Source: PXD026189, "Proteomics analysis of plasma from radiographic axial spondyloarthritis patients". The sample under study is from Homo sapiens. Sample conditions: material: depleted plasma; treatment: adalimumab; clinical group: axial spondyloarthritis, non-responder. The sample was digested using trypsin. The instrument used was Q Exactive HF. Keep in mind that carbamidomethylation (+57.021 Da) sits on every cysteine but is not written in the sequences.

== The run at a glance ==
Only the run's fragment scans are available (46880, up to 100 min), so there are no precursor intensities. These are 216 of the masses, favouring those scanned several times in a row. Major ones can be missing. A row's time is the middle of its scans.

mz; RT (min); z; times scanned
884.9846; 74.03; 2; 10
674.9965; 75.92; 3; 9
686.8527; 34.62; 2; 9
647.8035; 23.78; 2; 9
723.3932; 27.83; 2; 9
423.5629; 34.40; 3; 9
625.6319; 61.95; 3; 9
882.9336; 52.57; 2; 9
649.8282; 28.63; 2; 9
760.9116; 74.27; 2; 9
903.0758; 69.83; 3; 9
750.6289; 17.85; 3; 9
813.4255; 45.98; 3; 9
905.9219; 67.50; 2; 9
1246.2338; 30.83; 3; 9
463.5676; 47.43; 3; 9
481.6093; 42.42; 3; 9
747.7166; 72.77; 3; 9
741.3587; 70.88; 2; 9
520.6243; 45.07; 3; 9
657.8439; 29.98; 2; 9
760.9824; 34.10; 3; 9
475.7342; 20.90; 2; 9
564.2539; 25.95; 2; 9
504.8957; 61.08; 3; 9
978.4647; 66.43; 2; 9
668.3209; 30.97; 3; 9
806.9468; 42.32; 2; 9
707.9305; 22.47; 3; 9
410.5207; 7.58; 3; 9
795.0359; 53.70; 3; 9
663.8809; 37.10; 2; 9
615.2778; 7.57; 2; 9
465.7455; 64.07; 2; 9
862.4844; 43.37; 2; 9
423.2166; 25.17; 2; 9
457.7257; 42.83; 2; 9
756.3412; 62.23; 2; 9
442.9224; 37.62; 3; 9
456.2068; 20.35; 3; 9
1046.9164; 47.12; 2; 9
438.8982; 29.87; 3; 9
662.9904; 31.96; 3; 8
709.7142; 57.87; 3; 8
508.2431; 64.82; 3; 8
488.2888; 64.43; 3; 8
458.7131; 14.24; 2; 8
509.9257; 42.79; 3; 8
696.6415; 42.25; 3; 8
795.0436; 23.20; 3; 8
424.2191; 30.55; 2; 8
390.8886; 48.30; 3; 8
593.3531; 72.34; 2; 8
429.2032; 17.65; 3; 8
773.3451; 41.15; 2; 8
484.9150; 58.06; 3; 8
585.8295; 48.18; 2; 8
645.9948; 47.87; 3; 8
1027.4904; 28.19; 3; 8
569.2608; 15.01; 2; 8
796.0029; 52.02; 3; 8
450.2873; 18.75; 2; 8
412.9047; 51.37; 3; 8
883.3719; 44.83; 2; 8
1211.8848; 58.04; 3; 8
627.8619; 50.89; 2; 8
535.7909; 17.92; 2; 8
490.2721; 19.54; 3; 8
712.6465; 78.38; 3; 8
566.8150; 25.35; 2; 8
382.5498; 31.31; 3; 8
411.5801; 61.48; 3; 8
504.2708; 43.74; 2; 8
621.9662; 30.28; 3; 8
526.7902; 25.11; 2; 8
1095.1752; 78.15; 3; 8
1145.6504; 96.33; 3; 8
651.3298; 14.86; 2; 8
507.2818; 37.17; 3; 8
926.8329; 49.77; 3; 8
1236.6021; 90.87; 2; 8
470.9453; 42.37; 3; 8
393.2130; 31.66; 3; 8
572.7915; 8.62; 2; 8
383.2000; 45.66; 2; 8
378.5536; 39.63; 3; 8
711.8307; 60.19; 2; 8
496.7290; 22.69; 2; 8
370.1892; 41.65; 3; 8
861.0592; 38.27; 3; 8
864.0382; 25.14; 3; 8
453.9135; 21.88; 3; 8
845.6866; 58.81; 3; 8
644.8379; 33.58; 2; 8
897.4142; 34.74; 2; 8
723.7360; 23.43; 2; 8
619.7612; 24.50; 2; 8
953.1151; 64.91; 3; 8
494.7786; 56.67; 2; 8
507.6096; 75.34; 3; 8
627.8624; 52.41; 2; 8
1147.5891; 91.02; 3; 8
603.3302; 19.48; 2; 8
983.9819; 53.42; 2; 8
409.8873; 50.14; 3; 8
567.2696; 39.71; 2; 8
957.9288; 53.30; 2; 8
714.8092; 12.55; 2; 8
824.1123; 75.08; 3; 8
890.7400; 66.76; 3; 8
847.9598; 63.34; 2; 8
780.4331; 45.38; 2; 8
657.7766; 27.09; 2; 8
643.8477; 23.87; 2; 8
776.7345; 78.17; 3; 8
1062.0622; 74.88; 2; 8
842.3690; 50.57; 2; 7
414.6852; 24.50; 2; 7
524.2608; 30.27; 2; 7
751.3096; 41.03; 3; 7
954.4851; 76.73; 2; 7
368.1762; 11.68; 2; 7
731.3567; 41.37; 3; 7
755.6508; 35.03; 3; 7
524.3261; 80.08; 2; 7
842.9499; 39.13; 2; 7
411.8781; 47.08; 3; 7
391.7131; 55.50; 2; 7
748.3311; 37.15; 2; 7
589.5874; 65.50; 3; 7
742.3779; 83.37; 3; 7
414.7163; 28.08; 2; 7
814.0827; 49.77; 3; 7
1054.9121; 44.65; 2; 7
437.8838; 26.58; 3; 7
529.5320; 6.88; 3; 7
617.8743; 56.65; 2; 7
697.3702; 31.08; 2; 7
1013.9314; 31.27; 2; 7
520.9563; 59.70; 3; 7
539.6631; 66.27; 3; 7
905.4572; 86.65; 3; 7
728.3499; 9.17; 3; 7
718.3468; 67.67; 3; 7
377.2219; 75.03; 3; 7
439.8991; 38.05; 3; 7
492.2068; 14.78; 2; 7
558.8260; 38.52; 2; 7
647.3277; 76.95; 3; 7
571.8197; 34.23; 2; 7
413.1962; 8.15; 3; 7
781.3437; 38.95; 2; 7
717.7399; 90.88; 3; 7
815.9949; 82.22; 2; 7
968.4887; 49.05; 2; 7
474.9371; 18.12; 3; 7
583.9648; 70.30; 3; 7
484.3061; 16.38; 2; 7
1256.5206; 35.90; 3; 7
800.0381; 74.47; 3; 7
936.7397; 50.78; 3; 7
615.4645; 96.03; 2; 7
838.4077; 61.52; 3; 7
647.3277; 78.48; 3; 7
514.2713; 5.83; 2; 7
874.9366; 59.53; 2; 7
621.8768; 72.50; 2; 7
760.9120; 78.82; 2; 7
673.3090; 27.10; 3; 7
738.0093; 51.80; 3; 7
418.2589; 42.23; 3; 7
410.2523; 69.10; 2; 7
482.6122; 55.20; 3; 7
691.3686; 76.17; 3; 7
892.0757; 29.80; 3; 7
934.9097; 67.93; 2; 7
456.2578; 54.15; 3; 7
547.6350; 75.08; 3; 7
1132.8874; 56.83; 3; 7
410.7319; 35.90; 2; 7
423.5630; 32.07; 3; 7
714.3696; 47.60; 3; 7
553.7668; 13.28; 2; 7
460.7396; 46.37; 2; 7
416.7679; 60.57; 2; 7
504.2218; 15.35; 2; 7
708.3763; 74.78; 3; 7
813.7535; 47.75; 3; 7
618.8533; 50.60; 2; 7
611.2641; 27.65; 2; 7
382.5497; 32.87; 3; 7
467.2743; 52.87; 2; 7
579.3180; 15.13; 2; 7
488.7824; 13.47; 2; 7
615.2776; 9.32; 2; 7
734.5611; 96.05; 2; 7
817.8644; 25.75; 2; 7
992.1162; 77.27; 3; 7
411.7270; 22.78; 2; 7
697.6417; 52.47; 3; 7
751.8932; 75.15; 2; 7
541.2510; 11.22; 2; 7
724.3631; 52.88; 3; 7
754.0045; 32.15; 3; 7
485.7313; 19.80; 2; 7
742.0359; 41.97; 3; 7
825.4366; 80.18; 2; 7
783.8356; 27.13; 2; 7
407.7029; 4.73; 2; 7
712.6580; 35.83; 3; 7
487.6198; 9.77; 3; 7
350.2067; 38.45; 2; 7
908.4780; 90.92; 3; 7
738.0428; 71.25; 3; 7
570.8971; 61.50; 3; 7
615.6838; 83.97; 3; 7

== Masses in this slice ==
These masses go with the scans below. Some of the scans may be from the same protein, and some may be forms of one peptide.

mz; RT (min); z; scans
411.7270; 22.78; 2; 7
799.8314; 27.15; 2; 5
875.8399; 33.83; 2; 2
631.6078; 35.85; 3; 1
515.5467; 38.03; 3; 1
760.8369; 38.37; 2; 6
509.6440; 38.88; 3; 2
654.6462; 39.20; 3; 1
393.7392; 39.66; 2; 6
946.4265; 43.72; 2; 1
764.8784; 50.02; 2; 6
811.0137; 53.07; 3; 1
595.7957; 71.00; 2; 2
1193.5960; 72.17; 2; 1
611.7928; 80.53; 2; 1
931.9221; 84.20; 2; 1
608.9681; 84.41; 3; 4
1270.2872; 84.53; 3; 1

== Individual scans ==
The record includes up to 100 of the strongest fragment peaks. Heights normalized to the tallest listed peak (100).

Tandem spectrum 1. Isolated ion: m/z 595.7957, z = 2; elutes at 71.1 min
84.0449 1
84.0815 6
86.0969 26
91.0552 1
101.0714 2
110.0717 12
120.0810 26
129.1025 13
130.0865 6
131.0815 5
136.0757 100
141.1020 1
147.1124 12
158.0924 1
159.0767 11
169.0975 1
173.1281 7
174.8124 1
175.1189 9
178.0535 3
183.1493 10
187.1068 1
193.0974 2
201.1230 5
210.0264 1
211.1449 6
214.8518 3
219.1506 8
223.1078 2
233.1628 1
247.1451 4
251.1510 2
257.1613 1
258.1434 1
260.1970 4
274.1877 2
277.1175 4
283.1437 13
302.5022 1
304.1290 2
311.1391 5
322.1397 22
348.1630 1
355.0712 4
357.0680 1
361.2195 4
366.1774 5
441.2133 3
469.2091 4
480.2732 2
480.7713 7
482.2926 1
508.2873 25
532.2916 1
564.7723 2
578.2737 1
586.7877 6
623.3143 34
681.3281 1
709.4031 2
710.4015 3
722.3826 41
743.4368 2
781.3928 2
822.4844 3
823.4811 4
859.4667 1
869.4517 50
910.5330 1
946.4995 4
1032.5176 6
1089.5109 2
Leading candidate: TGYFVDFSVR
Match probability: 0.99
Lower-ranked matches: none close
Fragment annotation: 120.0810 (immonium F), 131.0815 (a2), 136.0757 (immonium Y), 158.0924 (y1-NH3), 159.0767 (b2), 169.0975 (internal-SV-H2O), 175.1189 (y1), 187.1068 (internal-SV), 219.1506 (internal-FV-CO), 247.1451 (internal-FV), 257.1613 (y2-NH3), 274.1877 (y2), 283.1437 (internal-YF-CO), 304.1290 (b3-H2O), 311.1391 (internal-YF), 322.1397 (b3), 361.2195 (y3), 441.2133 (a4), 469.2091 (b4), 508.2873 (y4), 586.7877 (prec-H2O 2+), 623.3143 (y5), 722.3826 (y6), 869.4517 (y7), 1032.5176 (y8)

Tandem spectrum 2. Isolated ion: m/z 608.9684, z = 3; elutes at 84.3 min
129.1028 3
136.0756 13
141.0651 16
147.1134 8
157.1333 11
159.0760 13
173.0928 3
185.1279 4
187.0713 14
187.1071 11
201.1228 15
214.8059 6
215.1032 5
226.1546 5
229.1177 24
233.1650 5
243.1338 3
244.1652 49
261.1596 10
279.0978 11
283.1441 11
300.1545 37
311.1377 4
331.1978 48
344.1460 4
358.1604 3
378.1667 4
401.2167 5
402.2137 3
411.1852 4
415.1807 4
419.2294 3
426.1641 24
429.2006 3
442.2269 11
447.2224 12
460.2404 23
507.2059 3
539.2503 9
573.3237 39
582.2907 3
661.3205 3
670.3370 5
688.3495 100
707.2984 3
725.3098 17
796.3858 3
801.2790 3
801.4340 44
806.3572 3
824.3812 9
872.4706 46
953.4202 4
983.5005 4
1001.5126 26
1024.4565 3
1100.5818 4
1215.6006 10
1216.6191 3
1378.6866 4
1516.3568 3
Leading candidate: ADLFYDVEALDLESPK
Match probability: 0.99
Lower-ranked matches: none close
Fragment annotation: 129.1028 (y1-H2O), 136.0756 (immonium Y), 147.1134 (y1), 157.1333 (internal-AL-CO), 159.0760 (a2), 185.1279 (internal-AL), 187.0713 (b2), 187.1071 (internal-DV-CO), 201.1228 (internal-DL-CO), 215.1032 (internal-DV), 226.1546 (y2-H2O), 229.1177 (internal-DL), 233.1650 (internal-LF-CO), 243.1338 (internal-LE), 244.1652 (y2), 261.1596 (internal-LF), 279.0978 (internal-YD), 283.1441 (internal-FY-CO), 300.1545 (b3), 311.1377 (internal-FY), 331.1978 (y3), 344.1460 (internal-DVE), 358.1604 (internal-DLE), 378.1667 (internal-YDV), 401.2167 (y7 2+), 415.1807 (internal-DVEA), 419.2294 (a4), 426.1641 (internal-FYD), 429.2006 (internal-EALD), 442.2269 (y4-H2O), 447.2224 (b4), 460.2404 (y4), 507.2059 (internal-YDVE), 539.2503 (internal-DLFY), 573.3237 (y5), 670.3370 (y6-H2O), 688.3495 (y6), 707.2984 (b6-H2O), 725.3098 (b6), 796.3858 (a7), 801.4340 (y7), 824.3812 (b7), 872.4706 (y8), 953.4202 (b8), 983.5005 (y9-H2O), 1001.5126 (y9), 1024.4565 (b9), 1100.5818 (y10), 1215.6006 (y11)

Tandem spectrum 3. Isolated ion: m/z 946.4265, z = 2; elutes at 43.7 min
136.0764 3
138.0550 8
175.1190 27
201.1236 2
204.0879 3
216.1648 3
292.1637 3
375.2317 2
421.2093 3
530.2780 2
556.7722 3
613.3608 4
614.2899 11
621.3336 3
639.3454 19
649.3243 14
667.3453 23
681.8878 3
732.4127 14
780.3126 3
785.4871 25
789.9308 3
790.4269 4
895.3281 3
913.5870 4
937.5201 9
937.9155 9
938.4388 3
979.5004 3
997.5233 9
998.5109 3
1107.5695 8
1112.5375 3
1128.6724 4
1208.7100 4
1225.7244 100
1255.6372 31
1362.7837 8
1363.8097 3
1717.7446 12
Leading candidate: YKEEN[Deamidated]DDFASFRVDR
Match probability: 0.85
Lower-ranked matches: none close
Fragment annotation: 136.0764 (immonium Y), 175.1190 (y1), 292.1637 (b2), 421.2093 (b3), 556.7722 (y9 2+), 614.2899 (y10 2+), 780.3126 (b6), 895.3281 (b7), 937.9155 (prec-NH3 2+), 979.5004 (y8-H2O), 997.5233 (y8), 1112.5375 (y9), 1717.7446 (b14)

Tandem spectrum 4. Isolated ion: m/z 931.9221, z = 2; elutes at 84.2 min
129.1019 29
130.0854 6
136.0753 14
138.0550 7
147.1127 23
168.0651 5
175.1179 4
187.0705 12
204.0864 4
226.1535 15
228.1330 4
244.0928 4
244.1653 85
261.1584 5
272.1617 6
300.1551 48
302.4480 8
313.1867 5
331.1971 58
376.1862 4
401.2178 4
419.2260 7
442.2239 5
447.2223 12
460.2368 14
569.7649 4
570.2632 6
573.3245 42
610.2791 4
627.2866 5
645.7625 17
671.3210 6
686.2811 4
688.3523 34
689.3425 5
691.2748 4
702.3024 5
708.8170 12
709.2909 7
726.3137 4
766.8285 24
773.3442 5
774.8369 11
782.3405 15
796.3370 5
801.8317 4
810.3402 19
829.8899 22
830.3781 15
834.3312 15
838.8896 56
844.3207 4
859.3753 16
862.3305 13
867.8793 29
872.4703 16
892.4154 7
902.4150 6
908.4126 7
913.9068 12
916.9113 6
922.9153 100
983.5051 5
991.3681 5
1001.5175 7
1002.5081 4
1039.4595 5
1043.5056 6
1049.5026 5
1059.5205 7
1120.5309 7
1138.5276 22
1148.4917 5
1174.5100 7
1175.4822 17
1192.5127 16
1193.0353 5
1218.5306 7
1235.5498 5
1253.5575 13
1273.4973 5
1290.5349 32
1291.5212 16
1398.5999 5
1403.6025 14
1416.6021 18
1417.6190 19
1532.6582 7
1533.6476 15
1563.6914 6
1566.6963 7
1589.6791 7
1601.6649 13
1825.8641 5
Against scan 2, this peptide measures about 37.95 Da heavier. Shared peaks include scan 2's b4, y1, y2, y3, y4, y5, y6 and y8. Moved by the same mass: scan 2's b8 to 991.3681, y9 to 1039.4595, y10 to 1138.5276, y11 to 1253.5575.
Leading candidate: ADLFYDVEALDLESPK, carrying a calcium ion in place of two protons (+37.947 Da) at an undetermined site
Match probability: 0.90
Lower-ranked matches: none close
Fragment annotation: 129.1019 (y1-H2O), 130.0854 (y1-NH3), 136.0753 (immonium Y), 147.1127 (y1), 187.0705 (b2), 226.1535 (y2-H2O), 244.1653 (y2), 261.1584 (internal-LF), 272.1617 (a3), 300.1551 (b3), 313.1867 (y3-H2O), 331.1971 (y3), 376.1862 (internal-DLF), 419.2260 (a4), 442.2239 (y4-H2O), 447.2223 (b4), 460.2368 (y4), 569.7649 (y10 2+), 570.2632 (y10 2+ 13C), 573.3245 (y5), 610.2791 (b5), 627.2866 (y11 2+), 671.3210 (y6-NH3), 688.3523 (y6), 708.8170 (y12 2+), 773.3442 (y13-H2O 2+), 782.3405 (y13 2+), 829.8899 (y14-H2O 2+), 830.3781 (y14-NH3 2+), 838.8896 (y14 2+), 872.4703 (y8), 922.9153 (prec-H2O 2+), 991.3681 (b8), 1039.4595 (y9), 1120.5309 (y10-H2O), 1138.5276 (y10), 1175.4822 (b10), 1235.5498 (y11-H2O), 1253.5575 (y11), 1290.5349 (b11), 1398.5999 (y12-H2O), 1403.6025 (b12), 1416.6021 (y12), 1532.6582 (b13), 1563.6914 (y13), 1601.6649 (b14-H2O)

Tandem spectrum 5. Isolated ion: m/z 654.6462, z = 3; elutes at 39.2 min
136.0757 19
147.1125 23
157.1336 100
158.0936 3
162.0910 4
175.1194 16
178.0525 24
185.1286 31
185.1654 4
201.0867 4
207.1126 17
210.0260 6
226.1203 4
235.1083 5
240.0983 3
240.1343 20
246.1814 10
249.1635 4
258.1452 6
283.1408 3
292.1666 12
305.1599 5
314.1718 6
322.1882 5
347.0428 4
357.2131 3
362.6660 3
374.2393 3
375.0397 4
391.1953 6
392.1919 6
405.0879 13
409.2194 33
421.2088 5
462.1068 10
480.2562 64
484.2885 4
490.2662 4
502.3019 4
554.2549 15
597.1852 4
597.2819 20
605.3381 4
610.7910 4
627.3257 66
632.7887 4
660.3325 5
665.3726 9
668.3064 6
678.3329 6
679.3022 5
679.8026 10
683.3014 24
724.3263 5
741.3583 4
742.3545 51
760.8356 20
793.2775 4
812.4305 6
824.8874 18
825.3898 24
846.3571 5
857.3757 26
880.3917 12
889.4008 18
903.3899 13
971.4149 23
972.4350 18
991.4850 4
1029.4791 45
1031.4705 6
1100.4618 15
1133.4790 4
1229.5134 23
Leading candidate: ALEKYKEENDDFASFR
Match probability: 0.99
Lower-ranked matches: none close
Fragment annotation: 136.0757 (immonium Y), 157.1336 (a2), 158.0936 (y1-NH3), 175.1194 (y1), 185.1286 (b2), 207.1126 (internal-SF-CO), 235.1083 (internal-SF), 240.1343 (internal-EK-H2O), 258.1452 (internal-EK), 292.1666 (internal-KY), 305.1599 (y2-NH3), 314.1718 (b3), 322.1882 (y2), 392.1919 (y3-NH3), 409.2194 (y3), 421.2088 (internal-EKY), 480.2562 (y4), 605.3381 (b5), 610.7910 (b10 2+), 627.3257 (y5), 668.3064 (b11 2+), 679.3022 (y11 2+), 742.3545 (y6), 760.8356 (y12 2+), 824.8874 (y13 2+), 825.3898 (y13 2+ 13C), 857.3757 (y7), 880.3917 (y14-H2O 2+), 889.4008 (y14 2+), 971.4149 (y8), 1100.4618 (y9), 1229.5134 (y10)

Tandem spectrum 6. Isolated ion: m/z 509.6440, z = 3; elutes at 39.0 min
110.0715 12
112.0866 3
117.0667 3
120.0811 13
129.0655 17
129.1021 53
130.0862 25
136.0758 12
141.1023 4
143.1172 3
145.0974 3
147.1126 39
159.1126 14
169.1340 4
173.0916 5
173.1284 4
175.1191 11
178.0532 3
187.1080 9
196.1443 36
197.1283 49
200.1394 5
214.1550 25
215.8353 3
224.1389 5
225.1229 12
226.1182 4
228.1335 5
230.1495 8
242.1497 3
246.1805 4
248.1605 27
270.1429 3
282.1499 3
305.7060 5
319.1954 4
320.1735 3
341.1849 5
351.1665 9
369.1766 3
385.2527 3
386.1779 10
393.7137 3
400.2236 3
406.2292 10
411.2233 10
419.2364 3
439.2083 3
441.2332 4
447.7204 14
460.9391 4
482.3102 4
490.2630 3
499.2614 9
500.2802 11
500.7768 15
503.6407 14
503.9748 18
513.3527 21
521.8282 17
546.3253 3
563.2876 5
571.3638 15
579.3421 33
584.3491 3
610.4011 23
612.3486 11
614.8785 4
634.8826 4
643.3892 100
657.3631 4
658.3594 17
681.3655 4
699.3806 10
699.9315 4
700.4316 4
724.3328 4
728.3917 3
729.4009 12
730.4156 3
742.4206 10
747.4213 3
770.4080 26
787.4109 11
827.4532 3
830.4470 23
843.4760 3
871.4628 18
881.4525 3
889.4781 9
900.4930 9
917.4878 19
Leading candidate: QIGSVYRLPPLRK
Match probability: 0.99
Lower-ranked matches: none close
Fragment annotation: 112.0866 (immonium R-NH3), 129.1021 (y1-H2O), 130.0862 (y1-NH3), 136.0758 (immonium Y), 147.1126 (y1), 200.1394 (y3-NH3 2+), 214.1550 (a2), 224.1389 (b2-H2O), 225.1229 (b2-NH3), 242.1497 (b2), 305.7060 (y5 2+), 369.1766 (b4-NH3), 393.7137 (b7-H2O 2+), 419.2364 (internal-VYR), 503.6407 (prec-H2O 3+), 503.9748 (prec-H2O 3+ 13C), 513.3527 (y4), 521.8282 (y8 2+), 571.3638 (y9 2+), 610.4011 (y5), 614.8785 (y10 2+), 634.8826 (y11-NH3 2+), 643.3892 (y11 2+), 699.9315 (y12 2+), 700.4316 (y12 2+ 13C), 787.4109 (b7-NH3), 900.4930 (b8-NH3)

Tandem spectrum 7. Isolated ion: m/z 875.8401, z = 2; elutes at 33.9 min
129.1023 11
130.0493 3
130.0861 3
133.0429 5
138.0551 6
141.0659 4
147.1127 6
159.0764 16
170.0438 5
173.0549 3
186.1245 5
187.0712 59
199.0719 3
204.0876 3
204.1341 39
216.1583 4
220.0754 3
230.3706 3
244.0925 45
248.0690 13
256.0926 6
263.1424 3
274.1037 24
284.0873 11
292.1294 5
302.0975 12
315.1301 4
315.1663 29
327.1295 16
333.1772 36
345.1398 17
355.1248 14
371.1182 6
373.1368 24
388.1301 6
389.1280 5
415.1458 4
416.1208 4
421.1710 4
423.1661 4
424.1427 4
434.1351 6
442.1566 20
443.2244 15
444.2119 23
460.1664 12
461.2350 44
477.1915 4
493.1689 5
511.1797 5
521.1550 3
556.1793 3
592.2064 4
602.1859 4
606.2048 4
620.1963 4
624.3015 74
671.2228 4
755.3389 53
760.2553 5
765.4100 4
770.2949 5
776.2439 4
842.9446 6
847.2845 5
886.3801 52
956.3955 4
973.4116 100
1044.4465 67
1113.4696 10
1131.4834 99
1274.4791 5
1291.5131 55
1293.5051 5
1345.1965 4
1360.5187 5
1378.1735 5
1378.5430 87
Leading candidate: ADGESCSASMMYQEGK
Match probability: 0.99
Lower-ranked matches: none close
Fragment annotation: 129.1023 (y1-H2O), 130.0861 (y1-NH3), 133.0429 (immonium C(cam)), 147.1127 (y1), 159.0764 (a2), 173.0549 (internal-DG), 186.1245 (y2-H2O), 187.0712 (b2), 204.1341 (y2), 220.0754 (internal-SC-CO), 244.0925 (b3), 248.0690 (internal-SC), 256.0926 (internal-GES-H2O), 274.1037 (internal-GES), 284.0873 (internal-DGE-H2O), 292.1294 (internal-YQ), 302.0975 (internal-DGE), 315.1301 (internal-QEG), 315.1663 (y3-H2O), 333.1772 (y3), 345.1398 (a4), 355.1248 (b4-H2O), 373.1368 (b4), 389.1280 (internal-DGES), 421.1710 (internal-YQE), 423.1661 (internal-MYQ), 434.1351 (internal-GESC), 442.1566 (b5-H2O), 443.2244 (y4-H2O), 444.2119 (y4-NH3), 460.1664 (b5), 461.2350 (y4), 592.2064 (a6), 602.1859 (b6-H2O), 620.1963 (b6), 624.3015 (y5), 755.3389 (y6), 760.2553 (b8-H2O), 847.2845 (b9-H2O), 886.3801 (y7), 973.4116 (y8), 1044.4465 (y9), 1113.4696 (y10-H2O), 1131.4834 (y10), 1274.4791 (y11-NH3), 1291.5131 (y11), 1378.5430 (y12)

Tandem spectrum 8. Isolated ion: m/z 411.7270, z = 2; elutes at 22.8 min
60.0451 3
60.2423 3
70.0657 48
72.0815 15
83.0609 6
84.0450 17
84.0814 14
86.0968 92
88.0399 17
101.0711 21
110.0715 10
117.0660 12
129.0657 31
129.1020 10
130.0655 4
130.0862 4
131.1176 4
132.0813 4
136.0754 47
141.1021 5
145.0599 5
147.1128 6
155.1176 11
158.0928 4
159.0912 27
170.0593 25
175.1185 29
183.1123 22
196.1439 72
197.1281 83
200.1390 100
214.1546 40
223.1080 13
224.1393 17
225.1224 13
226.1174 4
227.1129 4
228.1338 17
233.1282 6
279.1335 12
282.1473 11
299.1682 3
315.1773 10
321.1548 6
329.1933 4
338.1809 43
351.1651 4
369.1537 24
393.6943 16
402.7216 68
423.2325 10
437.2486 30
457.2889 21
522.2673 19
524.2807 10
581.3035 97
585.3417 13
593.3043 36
Leading candidate: QIGSVYR
Match probability: 0.99
Lower-ranked matches: none close
Fragment annotation: 60.0451 (immonium S), 72.0815 (immonium V), 84.0450 (immonium Q-NH3), 86.0968 (immonium L/I), 101.0711 (a1), 117.0660 (internal-GS-CO), 136.0754 (immonium Y), 145.0599 (internal-GS), 158.0928 (y1-NH3), 175.1185 (y1), 214.1546 (a2), 224.1393 (b2-H2O), 225.1224 (b2-NH3), 282.1473 (b3-NH3), 299.1682 (b3), 321.1548 (y2-NH3), 338.1809 (y2), 402.7216 (prec-H2O 2+), 437.2486 (y3), 524.2807 (y4), 581.3035 (y5)

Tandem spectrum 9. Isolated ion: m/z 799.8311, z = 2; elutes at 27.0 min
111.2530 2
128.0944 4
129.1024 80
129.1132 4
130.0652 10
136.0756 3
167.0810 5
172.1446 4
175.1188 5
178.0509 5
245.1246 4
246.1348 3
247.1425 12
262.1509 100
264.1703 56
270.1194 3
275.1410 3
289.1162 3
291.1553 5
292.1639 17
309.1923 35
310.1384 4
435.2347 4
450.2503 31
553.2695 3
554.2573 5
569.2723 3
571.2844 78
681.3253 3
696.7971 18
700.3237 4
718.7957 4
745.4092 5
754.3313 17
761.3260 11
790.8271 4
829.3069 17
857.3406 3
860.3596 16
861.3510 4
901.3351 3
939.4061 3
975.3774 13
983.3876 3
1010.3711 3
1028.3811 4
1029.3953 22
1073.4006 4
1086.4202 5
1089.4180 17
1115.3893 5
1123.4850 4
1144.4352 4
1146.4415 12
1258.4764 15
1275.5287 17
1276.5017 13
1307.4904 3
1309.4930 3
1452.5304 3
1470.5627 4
Leading candidate: KYW[Dioxidation]NDCEPPDSR
Match probability: 0.90
Lower-ranked matches: none close
Fragment annotation: 129.1132 (immonium R), 136.0756 (immonium Y), 175.1188 (y1), 245.1246 (y2-NH3), 262.1509 (y2), 264.1703 (a2), 275.1410 (b2-NH3), 292.1639 (b2), 310.1384 (internal-PPD), 553.2695 (y5-H2O), 554.2573 (y5-NH3), 571.2844 (y5), 700.3237 (y6), 790.8271 (prec-H2O 2+), 860.3596 (y7), 975.3774 (y8), 1010.3711 (b7-H2O), 1028.3811 (b7), 1089.4180 (y9), 1307.4904 (y10), 1452.5304 (y11-H2O), 1470.5627 (y11)

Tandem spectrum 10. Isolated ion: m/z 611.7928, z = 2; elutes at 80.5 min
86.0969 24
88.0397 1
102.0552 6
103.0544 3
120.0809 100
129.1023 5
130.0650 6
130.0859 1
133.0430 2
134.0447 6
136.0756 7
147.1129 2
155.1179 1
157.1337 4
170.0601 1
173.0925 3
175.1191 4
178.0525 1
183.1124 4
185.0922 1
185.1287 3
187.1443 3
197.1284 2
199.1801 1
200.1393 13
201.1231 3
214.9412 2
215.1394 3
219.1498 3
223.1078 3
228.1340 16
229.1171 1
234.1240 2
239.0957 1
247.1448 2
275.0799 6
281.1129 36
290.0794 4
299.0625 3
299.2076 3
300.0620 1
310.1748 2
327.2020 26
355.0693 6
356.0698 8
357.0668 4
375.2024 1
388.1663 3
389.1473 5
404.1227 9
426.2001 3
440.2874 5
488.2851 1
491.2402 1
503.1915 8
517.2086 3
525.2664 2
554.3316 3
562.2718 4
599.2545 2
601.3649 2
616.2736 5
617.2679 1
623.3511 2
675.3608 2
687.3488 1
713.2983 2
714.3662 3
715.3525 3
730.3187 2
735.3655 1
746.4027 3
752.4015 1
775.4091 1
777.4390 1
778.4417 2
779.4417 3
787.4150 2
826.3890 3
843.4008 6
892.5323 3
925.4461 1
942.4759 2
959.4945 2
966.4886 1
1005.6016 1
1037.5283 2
Leading candidate: NLVINCEVFD
Match probability: 0.99
Lower-ranked matches: none close
Fragment annotation: 86.0969 (immonium L/I), 88.0397 (immonium D), 102.0552 (immonium E), 120.0809 (immonium F), 133.0430 (immonium C(cam)), 134.0447 (y1), 200.1393 (a2), 201.1231 (internal-EV-CO), 219.1498 (internal-VF-CO), 228.1340 (b2), 229.1171 (internal-EV), 247.1448 (internal-VF), 275.0799 (internal-NC), 281.1129 (y2), 290.0794 (internal-CE), 299.2076 (a3), 310.1748 (b3-NH3), 327.2020 (b3), 388.1663 (internal-INC), 389.1473 (internal-CEV), 404.1227 (internal-NCE), 440.2874 (b4), 503.1915 (internal-NCEV), 517.2086 (internal-INCE), 554.3316 (b5), 714.3662 (b6), 843.4008 (b7), 925.4461 (b8-NH3), 942.4759 (b8)

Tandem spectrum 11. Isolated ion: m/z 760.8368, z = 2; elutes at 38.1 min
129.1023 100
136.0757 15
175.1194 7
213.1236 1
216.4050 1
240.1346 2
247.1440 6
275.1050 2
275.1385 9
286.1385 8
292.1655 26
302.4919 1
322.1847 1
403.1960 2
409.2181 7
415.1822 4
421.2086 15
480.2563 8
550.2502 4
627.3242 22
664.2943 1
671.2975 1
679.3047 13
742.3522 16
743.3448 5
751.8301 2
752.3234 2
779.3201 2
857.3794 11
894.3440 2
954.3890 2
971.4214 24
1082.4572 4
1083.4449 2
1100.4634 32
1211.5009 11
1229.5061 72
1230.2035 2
Compared with scan 5, this peptide measures about 441.26 Da lighter. Recurring here: scan 5's y4, y5, y6, y7, y8, y9, y10 and y11 2+.
Leading candidate: YKEENDDFASFR
Match probability: 0.99
Lower-ranked matches: none close
Fragment annotation: 136.0757 (immonium Y), 175.1194 (y1), 275.1385 (b2-NH3), 292.1655 (b2), 322.1847 (y2), 403.1960 (b3-H2O), 409.2181 (y3), 421.2086 (b3), 480.2563 (y4), 550.2502 (b4), 627.3242 (y5), 664.2943 (b5), 679.3047 (y11 2+), 742.3522 (y6), 751.8301 (prec-H2O 2+), 752.3234 (prec-NH3 2+), 779.3201 (b6), 857.3794 (y7), 894.3440 (b7), 954.3890 (y8-NH3), 971.4214 (y8), 1082.4572 (y9-H2O), 1083.4449 (y9-NH3), 1100.4634 (y9), 1211.5009 (y10-H2O), 1229.5061 (y10)

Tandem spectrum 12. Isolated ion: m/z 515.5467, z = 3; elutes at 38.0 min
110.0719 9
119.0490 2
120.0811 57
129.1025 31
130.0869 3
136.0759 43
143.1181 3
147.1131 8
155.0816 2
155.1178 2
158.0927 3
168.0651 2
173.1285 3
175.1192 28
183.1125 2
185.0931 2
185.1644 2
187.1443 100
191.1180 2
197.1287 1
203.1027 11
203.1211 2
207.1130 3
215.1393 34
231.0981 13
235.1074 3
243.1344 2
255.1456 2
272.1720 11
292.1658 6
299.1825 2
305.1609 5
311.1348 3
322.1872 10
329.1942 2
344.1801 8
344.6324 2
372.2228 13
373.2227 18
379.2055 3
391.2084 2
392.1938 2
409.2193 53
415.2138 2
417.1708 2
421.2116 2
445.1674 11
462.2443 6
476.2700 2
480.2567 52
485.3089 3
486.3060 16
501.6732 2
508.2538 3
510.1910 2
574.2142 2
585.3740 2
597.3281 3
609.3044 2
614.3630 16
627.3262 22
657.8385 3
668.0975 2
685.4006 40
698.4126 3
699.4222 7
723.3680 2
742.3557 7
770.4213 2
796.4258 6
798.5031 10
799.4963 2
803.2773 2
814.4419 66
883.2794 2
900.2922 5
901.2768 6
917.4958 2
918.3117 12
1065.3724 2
Compared with scan 11, the neutral mass is about 23.96 Da heavier. Shared peaks include that scan's b2, y1, y2, y3, y4, y5 and y6. Moved by the same mass: that scan's b3 to 445.1674, b4 to 574.2142, b6 to 803.2773, b7 to 918.3117.
Leading candidate: YKEENDDFASFR, carrying an aluminium ion in place of three protons (+23.958 Da) at an undetermined site
Match probability: 0.90
Lower-ranked matches: none close
Fragment annotation: 120.0811 (immonium F), 136.0759 (immonium Y), 158.0927 (y1-NH3), 175.1192 (y1), 207.1130 (internal-SF-CO), 235.1074 (internal-SF), 292.1658 (b2), 305.1609 (y2-NH3), 322.1872 (y2), 344.6324 (b5 2+), 391.2084 (y3-H2O), 392.1938 (y3-NH3), 409.2193 (y3), 417.1708 (a3), 445.1674 (b3), 462.2443 (y4-H2O), 480.2567 (y4), 574.2142 (b4), 627.3262 (y5), 742.3557 (y6), 803.2773 (b6), 900.2922 (b7-H2O), 901.2768 (b7-NH3), 918.3117 (b7), 1065.3724 (b8)

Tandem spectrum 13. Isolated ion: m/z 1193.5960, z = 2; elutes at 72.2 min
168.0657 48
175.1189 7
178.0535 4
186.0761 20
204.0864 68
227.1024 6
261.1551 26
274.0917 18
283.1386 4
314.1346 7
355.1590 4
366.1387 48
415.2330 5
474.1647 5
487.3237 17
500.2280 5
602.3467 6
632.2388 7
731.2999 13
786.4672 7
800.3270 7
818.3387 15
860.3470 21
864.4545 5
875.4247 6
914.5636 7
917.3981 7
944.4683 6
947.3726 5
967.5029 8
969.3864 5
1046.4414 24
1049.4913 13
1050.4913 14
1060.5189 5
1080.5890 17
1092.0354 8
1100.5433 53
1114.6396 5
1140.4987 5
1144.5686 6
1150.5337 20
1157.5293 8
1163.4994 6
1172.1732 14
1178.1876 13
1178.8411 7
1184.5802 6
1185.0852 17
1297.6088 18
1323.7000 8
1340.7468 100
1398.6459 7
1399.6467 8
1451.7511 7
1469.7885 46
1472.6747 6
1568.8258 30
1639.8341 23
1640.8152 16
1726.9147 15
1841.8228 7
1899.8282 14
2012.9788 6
Leading candidate: VSPTDCSAVEPEAEKALDLINK
Match probability: 0.99
Lower-ranked matches: none close
Fragment annotation: 227.1024 (internal-EP), 261.1551 (y2), 314.1346 (internal-PTD), 474.1647 (internal-PTDC), 487.3237 (y4), 500.2280 (b5), 602.3467 (y5), 786.4672 (y7), 800.3270 (b8-H2O), 818.3387 (b8), 914.5636 (y8), 917.3981 (b9), 1046.4414 (b10), 1092.0354 (y20-NH3 2+), 1100.5433 (y20 2+), 1114.6396 (y10), 1184.5802 (prec-H2O 2+), 1185.0852 (prec-NH3 2+), 1323.7000 (y12-NH3), 1340.7468 (y12), 1451.7511 (y13-H2O), 1469.7885 (y13), 1568.8258 (y14), 1726.9147 (y16), 1899.8282 (b18), 2012.9788 (b19)

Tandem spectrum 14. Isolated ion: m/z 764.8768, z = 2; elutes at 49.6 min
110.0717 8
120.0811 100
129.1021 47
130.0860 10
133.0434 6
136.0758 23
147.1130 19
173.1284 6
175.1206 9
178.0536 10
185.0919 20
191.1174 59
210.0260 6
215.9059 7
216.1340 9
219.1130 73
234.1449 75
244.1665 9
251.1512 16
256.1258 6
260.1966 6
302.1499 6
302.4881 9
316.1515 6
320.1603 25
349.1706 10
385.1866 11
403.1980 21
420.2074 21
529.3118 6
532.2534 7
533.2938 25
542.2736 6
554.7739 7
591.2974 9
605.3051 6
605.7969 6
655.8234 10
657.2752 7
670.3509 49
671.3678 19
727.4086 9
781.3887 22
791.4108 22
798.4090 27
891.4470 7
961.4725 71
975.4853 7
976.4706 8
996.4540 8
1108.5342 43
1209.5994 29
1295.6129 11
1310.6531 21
Leading candidate: FATTFYQHLADSK
Match probability: 0.99
Lower-ranked matches: none close
Fragment annotation: 110.0717 (immonium H), 120.0811 (immonium F), 129.1021 (y1-H2O), 130.0860 (y1-NH3), 136.0758 (immonium Y), 147.1130 (y1), 191.1174 (a2), 216.1340 (y2-H2O), 219.1130 (b2), 234.1449 (y2), 251.1512 (internal-HL), 302.1499 (b3-H2O), 320.1603 (b3), 349.1706 (y3), 403.1980 (b4-H2O), 420.2074 (y4), 533.2938 (y5), 542.2736 (internal-YQHL), 554.7739 (y9 2+), 605.3051 (y10 2+), 655.8234 (y11 2+), 670.3509 (y6), 781.3887 (y7-NH3), 798.4090 (y7), 961.4725 (y8), 996.4540 (b8), 1108.5342 (y9), 1209.5994 (y10), 1295.6129 (b11)

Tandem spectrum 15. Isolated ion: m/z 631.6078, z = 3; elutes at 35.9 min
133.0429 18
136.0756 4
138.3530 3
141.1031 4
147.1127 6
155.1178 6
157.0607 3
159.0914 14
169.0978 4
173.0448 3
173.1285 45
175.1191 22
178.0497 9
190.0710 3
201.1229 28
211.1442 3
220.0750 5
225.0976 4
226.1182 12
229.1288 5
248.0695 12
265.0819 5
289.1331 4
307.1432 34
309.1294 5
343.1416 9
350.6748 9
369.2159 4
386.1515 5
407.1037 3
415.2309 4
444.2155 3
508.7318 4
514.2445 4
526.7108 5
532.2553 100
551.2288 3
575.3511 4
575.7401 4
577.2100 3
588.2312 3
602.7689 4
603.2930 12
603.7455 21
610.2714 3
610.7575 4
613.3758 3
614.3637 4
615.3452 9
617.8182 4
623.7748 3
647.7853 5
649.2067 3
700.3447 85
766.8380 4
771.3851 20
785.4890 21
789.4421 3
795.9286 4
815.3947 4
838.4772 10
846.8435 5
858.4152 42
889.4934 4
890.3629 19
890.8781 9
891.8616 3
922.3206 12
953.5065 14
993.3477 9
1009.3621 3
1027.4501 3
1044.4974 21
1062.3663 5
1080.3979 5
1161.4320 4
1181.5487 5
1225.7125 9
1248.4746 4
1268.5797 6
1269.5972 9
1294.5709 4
Leading candidate: unknown

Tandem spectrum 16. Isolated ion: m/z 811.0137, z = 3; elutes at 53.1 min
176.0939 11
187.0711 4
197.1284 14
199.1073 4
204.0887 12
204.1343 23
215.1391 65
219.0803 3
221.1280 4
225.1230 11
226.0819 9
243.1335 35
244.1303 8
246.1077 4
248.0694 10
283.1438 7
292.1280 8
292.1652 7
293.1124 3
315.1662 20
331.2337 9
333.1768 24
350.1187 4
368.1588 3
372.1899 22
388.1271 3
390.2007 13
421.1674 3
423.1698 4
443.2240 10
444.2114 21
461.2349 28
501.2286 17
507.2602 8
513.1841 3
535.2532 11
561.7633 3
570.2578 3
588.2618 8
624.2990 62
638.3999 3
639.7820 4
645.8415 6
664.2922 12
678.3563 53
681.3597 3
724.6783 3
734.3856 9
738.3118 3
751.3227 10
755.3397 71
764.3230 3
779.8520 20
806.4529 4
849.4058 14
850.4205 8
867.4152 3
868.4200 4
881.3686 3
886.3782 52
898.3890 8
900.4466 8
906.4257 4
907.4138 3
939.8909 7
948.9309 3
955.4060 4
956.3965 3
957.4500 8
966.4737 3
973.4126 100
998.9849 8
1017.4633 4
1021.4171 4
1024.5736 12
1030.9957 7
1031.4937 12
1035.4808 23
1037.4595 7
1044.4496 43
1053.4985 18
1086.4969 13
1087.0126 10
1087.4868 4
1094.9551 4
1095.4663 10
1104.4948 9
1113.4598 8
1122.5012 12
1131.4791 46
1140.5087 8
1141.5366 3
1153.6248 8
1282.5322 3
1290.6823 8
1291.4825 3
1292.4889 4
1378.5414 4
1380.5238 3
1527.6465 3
Relative to scan 7, the neutral mass is about 680.35 Da heavier. Shared peaks include scan 7's y4, y5, y6, y7, y8, y9, y10 and y12. Moved by the same mass: that scan's b2 to 867.4152 (b7 here), b4 to 1053.4985 (b9 here), b5 to 1140.5087 (b10 here).
Leading candidate: ELFYKADGESCSASMMYQEGK
Match probability: 0.99
Lower-ranked matches: none close
Fragment annotation: 187.0711 (internal-AD), 204.1343 (y2), 215.1391 (a2), 219.0803 (internal-SM), 225.1230 (b2-H2O), 243.1335 (b2), 246.1077 (internal-SAS), 248.0694 (internal-SC), 292.1280 (internal-YQ), 292.1652 (internal-YK), 315.1662 (y3-H2O), 333.1768 (y3), 350.1187 (internal-SMM), 372.1899 (b3-H2O), 390.2007 (b3), 423.1698 (internal-MYQ), 443.2240 (y4-H2O), 444.2114 (y4-NH3), 461.2349 (y4), 513.1841 (internal-SMMY), 535.2532 (b4-H2O), 561.7633 (b10-H2O 2+), 624.2990 (y5), 681.3597 (b5), 734.3856 (b6-H2O), 738.3118 (y6-NH3), 755.3397 (y6), 764.3230 (b14-H2O 2+), 849.4058 (b7-H2O), 867.4152 (b7), 886.3782 (y7), 906.4257 (b8-H2O), 907.4138 (b8-NH3), 939.8909 (y17 2+), 955.4060 (y8-H2O), 973.4126 (y8), 1021.4171 (y18 2+), 1035.4808 (b9-H2O), 1044.4496 (y9), 1053.4985 (b9), 1094.9551 (y19 2+), 1095.4663 (y19 2+ 13C), 1113.4598 (y10-H2O), 1122.5012 (b10-H2O), 1131.4791 (y10), 1140.5087 (b10), 1282.5322 (b11-H2O), 1378.5414 (y12), 1527.6465 (b14-H2O)
Further peaks fit a co-eluting peptide: SGVQM[Oxidation]NTNFFHESGLEAHVALK (3+, m/z 811.39): 244.1303 (b3), 331.2337 (y3), 638.3999 (y6), 1024.5736 (y10), 1153.6248 (y11), 1290.6823 (y12)

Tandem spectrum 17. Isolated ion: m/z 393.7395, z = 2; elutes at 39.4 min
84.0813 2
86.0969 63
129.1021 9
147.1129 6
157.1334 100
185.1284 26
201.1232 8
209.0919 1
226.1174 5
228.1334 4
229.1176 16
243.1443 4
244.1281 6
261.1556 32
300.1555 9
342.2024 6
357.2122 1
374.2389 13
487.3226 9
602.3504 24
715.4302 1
Compared with scan 13, the neutral mass is about 1599.71 Da lighter. Shared peaks include that scan's y2, y4 and y5.
Leading candidate: ALDLINK
Match probability: 0.99
Lower-ranked matches: none close
Fragment annotation: 84.0813 (immonium K-NH3), 86.0969 (immonium L/I), 129.1021 (y1-H2O), 147.1129 (y1), 157.1334 (a2), 185.1284 (b2), 201.1232 (internal-LD-CO), 228.1334 (internal-IN), 229.1176 (internal-LD), 243.1443 (y2-H2O), 244.1281 (y2-NH3), 261.1556 (y2), 300.1555 (b3), 342.2024 (internal-LDL), 357.2122 (y3-NH3), 374.2389 (y3), 487.3226 (y4), 602.3504 (y5), 715.4302 (y6)

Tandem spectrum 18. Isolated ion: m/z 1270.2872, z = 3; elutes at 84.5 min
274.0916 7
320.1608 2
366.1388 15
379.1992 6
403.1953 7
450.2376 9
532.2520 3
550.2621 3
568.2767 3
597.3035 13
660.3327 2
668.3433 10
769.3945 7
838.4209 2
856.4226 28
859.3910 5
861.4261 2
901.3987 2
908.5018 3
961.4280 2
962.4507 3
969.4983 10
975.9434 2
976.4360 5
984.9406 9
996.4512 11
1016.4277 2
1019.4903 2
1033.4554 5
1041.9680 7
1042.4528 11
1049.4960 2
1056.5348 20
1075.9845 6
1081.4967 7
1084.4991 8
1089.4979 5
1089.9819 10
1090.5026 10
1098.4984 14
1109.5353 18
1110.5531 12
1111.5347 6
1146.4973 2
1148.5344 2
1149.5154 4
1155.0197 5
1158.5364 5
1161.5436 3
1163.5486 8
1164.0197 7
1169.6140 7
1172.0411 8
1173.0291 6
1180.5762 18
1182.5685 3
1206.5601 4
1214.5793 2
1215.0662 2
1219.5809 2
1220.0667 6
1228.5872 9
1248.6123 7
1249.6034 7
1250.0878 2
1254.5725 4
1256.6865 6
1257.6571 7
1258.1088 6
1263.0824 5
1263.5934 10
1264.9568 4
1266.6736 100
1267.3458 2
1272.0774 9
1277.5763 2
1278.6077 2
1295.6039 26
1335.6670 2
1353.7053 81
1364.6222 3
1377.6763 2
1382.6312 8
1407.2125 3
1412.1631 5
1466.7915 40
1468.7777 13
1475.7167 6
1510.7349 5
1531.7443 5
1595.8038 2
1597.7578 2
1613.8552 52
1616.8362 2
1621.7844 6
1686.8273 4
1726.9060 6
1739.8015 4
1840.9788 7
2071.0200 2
Against scan 14, this peptide measures about 2280.10 Da heavier. Recurring here: scan 14's b3, b8 and b11.
Leading candidate: FATTFYQHLADSKNDNDNIFLSPLSISTAFAMTK
Match probability: 0.99
Lower-ranked matches: none close
Fragment annotation: 320.1608 (b3), 379.1992 (y3), 403.1953 (b4-H2O), 450.2376 (y4), 550.2621 (b5-H2O), 568.2767 (b5), 597.3035 (y5), 668.3433 (y6), 769.3945 (y7), 838.4209 (y8-H2O), 856.4226 (y8), 859.3910 (b7), 969.4983 (y9), 975.9434 (b17-H2O 2+), 976.4360 (b17-NH3 2+), 984.9406 (b17 2+), 996.4512 (b8), 1033.4554 (b18-NH3 2+), 1041.9680 (b18 2+), 1056.5348 (y10), 1089.4979 (b19-H2O 2+), 1089.9819 (b19-NH3 2+), 1098.4984 (b19 2+), 1109.5353 (b9), 1163.5486 (b10-NH3), 1169.6140 (y11), 1172.0411 (b20 2+), 1180.5762 (b10), 1219.5809 (b21-H2O 2+), 1220.0667 (b21-NH3 2+), 1228.5872 (b21 2+), 1248.6123 (y23-H2O 2+), 1263.0824 (b22-H2O 2+), 1263.5934 (b22-NH3 2+), 1266.6736 (y12), 1272.0774 (b22 2+), 1277.5763 (b11-H2O), 1295.6039 (b11), 1353.7053 (y13), 1364.6222 (b12-H2O), 1382.6312 (b12), 1407.2125 (y26 2+), 1412.1631 (b25-NH3 2+), 1466.7915 (y14), 1475.7167 (y27 2+), 1510.7349 (b13), 1597.7578 (b29-H2O 2+), 1613.8552 (y15), 1739.8015 (b15), 1840.9788 (y17)

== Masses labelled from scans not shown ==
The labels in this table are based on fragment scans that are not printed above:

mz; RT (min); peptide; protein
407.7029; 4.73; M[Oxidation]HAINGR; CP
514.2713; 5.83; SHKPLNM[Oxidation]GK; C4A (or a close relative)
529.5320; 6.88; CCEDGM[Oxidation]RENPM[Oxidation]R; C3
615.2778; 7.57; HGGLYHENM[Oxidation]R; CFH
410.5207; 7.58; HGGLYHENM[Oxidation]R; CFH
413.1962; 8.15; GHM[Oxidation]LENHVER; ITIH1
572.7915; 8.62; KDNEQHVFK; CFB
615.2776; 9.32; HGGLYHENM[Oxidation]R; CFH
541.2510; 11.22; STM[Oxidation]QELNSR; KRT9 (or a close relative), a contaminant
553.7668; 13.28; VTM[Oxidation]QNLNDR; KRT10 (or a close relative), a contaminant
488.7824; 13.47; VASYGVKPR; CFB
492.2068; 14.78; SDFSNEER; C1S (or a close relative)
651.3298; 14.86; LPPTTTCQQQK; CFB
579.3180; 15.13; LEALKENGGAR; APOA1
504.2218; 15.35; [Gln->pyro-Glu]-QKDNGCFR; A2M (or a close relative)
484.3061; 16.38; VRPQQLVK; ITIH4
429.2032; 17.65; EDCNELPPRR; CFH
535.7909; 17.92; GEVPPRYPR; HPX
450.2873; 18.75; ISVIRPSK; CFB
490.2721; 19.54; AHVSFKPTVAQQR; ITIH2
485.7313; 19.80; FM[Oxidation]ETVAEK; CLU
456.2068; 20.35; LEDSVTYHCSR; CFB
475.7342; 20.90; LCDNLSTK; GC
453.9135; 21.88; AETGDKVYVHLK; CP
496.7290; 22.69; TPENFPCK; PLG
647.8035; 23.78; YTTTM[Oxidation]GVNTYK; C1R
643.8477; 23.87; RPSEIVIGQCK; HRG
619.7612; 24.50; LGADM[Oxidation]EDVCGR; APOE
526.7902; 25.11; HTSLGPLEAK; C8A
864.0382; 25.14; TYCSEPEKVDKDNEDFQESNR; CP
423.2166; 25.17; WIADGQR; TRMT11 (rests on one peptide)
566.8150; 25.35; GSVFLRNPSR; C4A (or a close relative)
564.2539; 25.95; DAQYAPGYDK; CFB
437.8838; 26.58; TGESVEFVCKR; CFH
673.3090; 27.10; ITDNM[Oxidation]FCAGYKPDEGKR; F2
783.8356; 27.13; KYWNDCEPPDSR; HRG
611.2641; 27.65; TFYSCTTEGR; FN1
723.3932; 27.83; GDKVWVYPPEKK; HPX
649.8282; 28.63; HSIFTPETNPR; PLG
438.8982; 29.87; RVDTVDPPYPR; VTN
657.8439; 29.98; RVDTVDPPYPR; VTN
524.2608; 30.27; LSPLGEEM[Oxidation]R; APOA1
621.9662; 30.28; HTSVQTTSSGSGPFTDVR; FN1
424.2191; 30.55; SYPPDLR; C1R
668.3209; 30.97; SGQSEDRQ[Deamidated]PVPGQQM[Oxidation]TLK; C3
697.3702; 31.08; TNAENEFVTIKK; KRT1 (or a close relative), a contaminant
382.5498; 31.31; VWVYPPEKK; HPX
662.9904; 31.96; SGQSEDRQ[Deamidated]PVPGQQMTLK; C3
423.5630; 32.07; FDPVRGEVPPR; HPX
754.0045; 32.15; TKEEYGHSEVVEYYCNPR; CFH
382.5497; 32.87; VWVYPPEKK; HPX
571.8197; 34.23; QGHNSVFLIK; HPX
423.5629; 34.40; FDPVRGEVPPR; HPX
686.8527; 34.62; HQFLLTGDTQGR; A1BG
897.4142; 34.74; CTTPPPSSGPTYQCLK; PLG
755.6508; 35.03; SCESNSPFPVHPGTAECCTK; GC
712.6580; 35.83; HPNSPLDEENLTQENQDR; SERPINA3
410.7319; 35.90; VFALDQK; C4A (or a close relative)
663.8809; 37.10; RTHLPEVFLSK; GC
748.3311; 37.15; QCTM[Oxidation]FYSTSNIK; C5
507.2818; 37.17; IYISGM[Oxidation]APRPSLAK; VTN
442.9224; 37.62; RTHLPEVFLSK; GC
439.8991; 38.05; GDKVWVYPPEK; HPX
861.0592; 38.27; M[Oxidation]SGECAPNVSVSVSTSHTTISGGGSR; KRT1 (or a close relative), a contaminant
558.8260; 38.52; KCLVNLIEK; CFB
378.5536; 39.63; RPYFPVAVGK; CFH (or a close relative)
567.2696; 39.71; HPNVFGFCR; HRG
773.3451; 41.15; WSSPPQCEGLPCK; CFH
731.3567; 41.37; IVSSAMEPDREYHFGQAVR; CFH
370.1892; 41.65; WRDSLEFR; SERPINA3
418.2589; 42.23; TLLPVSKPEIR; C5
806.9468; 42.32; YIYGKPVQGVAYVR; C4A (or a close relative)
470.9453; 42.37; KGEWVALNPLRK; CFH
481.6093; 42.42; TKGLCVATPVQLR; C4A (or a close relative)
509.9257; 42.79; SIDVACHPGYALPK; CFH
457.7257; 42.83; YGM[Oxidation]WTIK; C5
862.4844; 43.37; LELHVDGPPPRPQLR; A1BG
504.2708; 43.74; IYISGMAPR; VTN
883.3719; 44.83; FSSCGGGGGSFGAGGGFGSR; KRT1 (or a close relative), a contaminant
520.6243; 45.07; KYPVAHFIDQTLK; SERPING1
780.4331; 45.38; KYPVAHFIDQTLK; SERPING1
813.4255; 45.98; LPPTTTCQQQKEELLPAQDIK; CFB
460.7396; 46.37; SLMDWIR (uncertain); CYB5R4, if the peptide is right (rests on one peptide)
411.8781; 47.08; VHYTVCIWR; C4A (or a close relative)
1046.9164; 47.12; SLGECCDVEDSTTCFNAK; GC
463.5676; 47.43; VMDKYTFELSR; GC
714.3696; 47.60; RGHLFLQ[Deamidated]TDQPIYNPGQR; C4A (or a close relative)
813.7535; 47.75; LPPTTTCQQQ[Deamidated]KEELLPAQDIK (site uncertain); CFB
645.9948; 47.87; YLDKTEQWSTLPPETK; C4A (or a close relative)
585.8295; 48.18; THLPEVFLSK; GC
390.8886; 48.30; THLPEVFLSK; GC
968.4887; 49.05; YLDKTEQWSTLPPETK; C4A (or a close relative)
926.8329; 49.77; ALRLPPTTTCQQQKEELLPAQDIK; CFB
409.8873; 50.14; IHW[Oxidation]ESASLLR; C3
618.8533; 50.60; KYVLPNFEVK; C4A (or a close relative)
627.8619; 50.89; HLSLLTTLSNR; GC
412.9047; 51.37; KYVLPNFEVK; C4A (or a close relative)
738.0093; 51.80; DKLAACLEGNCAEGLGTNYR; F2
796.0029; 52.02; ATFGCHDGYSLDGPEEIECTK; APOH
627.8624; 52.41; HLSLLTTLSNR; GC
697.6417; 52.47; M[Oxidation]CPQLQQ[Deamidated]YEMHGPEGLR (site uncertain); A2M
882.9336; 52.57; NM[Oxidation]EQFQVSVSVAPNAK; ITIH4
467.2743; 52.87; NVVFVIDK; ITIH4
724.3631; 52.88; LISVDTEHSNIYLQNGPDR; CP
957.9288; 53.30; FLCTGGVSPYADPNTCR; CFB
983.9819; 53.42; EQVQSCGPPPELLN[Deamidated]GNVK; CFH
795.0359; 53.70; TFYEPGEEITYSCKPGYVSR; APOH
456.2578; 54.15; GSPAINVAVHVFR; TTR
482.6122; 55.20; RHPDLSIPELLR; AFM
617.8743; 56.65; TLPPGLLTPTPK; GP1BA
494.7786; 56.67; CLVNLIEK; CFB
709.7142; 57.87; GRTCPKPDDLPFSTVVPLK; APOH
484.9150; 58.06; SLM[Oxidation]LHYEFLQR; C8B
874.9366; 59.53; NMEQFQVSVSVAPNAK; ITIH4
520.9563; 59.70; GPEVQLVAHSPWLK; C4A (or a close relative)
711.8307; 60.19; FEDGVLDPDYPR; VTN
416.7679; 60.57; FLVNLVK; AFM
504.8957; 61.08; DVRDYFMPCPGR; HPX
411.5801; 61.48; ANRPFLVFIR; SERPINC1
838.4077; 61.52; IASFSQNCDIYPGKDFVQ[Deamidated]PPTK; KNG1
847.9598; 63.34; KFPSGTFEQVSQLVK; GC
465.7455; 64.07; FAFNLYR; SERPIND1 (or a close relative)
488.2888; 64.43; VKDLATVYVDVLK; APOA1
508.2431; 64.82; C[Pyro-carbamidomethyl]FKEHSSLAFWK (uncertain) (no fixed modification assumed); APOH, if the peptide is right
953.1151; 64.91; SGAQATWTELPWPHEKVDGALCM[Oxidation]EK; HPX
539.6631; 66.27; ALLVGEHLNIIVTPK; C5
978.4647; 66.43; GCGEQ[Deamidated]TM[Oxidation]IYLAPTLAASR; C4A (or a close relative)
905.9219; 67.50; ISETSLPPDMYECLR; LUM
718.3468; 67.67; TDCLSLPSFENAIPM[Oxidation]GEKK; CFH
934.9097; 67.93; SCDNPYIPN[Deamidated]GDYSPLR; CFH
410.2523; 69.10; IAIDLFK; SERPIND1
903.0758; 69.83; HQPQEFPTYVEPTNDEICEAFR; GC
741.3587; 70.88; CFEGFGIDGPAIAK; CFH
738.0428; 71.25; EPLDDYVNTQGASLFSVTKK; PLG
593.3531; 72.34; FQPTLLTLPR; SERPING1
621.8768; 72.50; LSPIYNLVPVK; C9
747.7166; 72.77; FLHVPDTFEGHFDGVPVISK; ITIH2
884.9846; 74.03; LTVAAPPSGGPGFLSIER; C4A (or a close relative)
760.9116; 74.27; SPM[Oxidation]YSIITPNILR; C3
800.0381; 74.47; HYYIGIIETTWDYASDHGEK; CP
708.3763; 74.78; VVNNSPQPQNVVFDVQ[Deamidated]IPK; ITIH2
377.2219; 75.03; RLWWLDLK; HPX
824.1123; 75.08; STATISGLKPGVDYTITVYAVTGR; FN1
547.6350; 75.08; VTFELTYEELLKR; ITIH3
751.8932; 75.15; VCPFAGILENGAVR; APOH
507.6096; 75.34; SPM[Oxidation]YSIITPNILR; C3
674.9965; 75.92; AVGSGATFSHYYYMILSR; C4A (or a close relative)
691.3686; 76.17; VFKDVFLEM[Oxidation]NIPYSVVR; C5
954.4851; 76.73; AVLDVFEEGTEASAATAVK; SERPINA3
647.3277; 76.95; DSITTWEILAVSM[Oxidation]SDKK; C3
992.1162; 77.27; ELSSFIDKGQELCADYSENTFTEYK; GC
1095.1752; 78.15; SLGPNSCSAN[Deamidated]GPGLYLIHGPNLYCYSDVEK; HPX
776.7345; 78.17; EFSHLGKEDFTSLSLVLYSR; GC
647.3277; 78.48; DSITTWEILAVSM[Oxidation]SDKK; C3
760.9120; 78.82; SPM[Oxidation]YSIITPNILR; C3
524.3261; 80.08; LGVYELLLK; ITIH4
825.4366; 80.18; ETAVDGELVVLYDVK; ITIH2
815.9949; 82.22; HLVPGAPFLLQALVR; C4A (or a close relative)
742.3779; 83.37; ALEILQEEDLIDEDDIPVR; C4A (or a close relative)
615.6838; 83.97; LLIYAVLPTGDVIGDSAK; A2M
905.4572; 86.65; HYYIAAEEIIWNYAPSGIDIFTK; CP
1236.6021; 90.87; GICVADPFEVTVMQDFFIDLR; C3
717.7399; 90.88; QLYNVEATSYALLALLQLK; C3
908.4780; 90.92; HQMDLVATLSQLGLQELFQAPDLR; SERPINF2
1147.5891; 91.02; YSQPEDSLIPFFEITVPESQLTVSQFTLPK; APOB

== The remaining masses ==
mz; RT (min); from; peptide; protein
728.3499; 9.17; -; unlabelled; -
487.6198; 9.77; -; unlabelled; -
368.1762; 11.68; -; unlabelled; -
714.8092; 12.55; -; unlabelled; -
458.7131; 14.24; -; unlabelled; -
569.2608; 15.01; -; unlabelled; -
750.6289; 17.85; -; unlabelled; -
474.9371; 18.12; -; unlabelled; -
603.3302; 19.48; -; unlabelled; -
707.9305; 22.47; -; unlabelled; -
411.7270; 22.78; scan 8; QIGSVYR; HRG
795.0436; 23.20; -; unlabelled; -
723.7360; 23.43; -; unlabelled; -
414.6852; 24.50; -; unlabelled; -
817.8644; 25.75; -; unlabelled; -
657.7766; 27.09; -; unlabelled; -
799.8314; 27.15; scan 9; KYW[Dioxidation]NDCEPPDSR; HRG
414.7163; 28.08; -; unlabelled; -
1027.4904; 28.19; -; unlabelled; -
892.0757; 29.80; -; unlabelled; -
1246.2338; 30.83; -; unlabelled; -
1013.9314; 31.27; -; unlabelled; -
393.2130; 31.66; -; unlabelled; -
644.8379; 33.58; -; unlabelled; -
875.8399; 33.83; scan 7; ADGESCSASMMYQEGK; SERPINC1
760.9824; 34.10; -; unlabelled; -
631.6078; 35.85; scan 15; unlabelled; -
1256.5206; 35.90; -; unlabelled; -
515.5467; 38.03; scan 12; YKEENDDFASFR with an aluminium ion in place of three protons (+23.958 Da); the site is not settled; HRG
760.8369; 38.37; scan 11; YKEENDDFASFR; HRG
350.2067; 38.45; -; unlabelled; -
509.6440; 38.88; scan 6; QIGSVYRLPPLRK; HRG
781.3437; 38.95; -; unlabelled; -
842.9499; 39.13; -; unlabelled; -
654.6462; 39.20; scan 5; ALEKYKEENDDFASFR; HRG
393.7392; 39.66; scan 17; ALDLINK; HRG
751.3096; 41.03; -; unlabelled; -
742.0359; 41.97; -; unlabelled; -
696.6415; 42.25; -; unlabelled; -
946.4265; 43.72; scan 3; YKEEN[Deamidated]DDFASFRVDR; HRG
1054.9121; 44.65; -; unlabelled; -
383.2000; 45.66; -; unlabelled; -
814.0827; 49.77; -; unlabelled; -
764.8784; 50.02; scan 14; FATTFYQHLADSK; SERPINC1
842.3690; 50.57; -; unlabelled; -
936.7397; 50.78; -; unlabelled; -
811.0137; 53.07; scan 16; ELFYKADGESCSASMMYQEGK; SERPINC1
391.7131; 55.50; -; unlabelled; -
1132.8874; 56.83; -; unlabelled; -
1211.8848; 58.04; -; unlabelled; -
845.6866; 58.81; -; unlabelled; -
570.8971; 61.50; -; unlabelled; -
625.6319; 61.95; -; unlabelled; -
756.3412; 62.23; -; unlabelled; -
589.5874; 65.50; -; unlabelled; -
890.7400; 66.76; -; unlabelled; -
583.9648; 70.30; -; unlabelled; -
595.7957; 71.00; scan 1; TGYFVDFSVR; HRG
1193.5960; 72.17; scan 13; VSPTDCSAVEPEAEKALDLINK; HRG
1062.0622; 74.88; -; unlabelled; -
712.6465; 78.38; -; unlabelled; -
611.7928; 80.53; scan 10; NLVINCEVFD; HRG
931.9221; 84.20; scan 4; ADLFYDVEALDLESPK and a calcium ion in place of two protons (+37.947 Da), position not fixed by the fragments; HRG
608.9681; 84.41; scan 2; ADLFYDVEALDLESPK; HRG
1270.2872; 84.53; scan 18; FATTFYQHLADSKNDNDNIFLSPLSISTAFAMTK; SERPINC1
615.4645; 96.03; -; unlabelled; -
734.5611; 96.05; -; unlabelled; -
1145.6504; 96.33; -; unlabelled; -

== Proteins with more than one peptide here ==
- Scans 1, 2, 3, 4, 5, 6, 8, 9, 10, 11, 12, 13 and 17: 11 peptides of Histidine-rich glycoprotein (HRG, P04196). These scans cover residues 19-40, 84-95, 161-179, 192-201, 220-245 and 454-466 of its 525 residues.
- Scans 7, 14, 16 and 18: 4 peptides of Antithrombin-III (SERPINC1, P01008). These scans cover residues 90-123 and 269-289 of its 464 residues.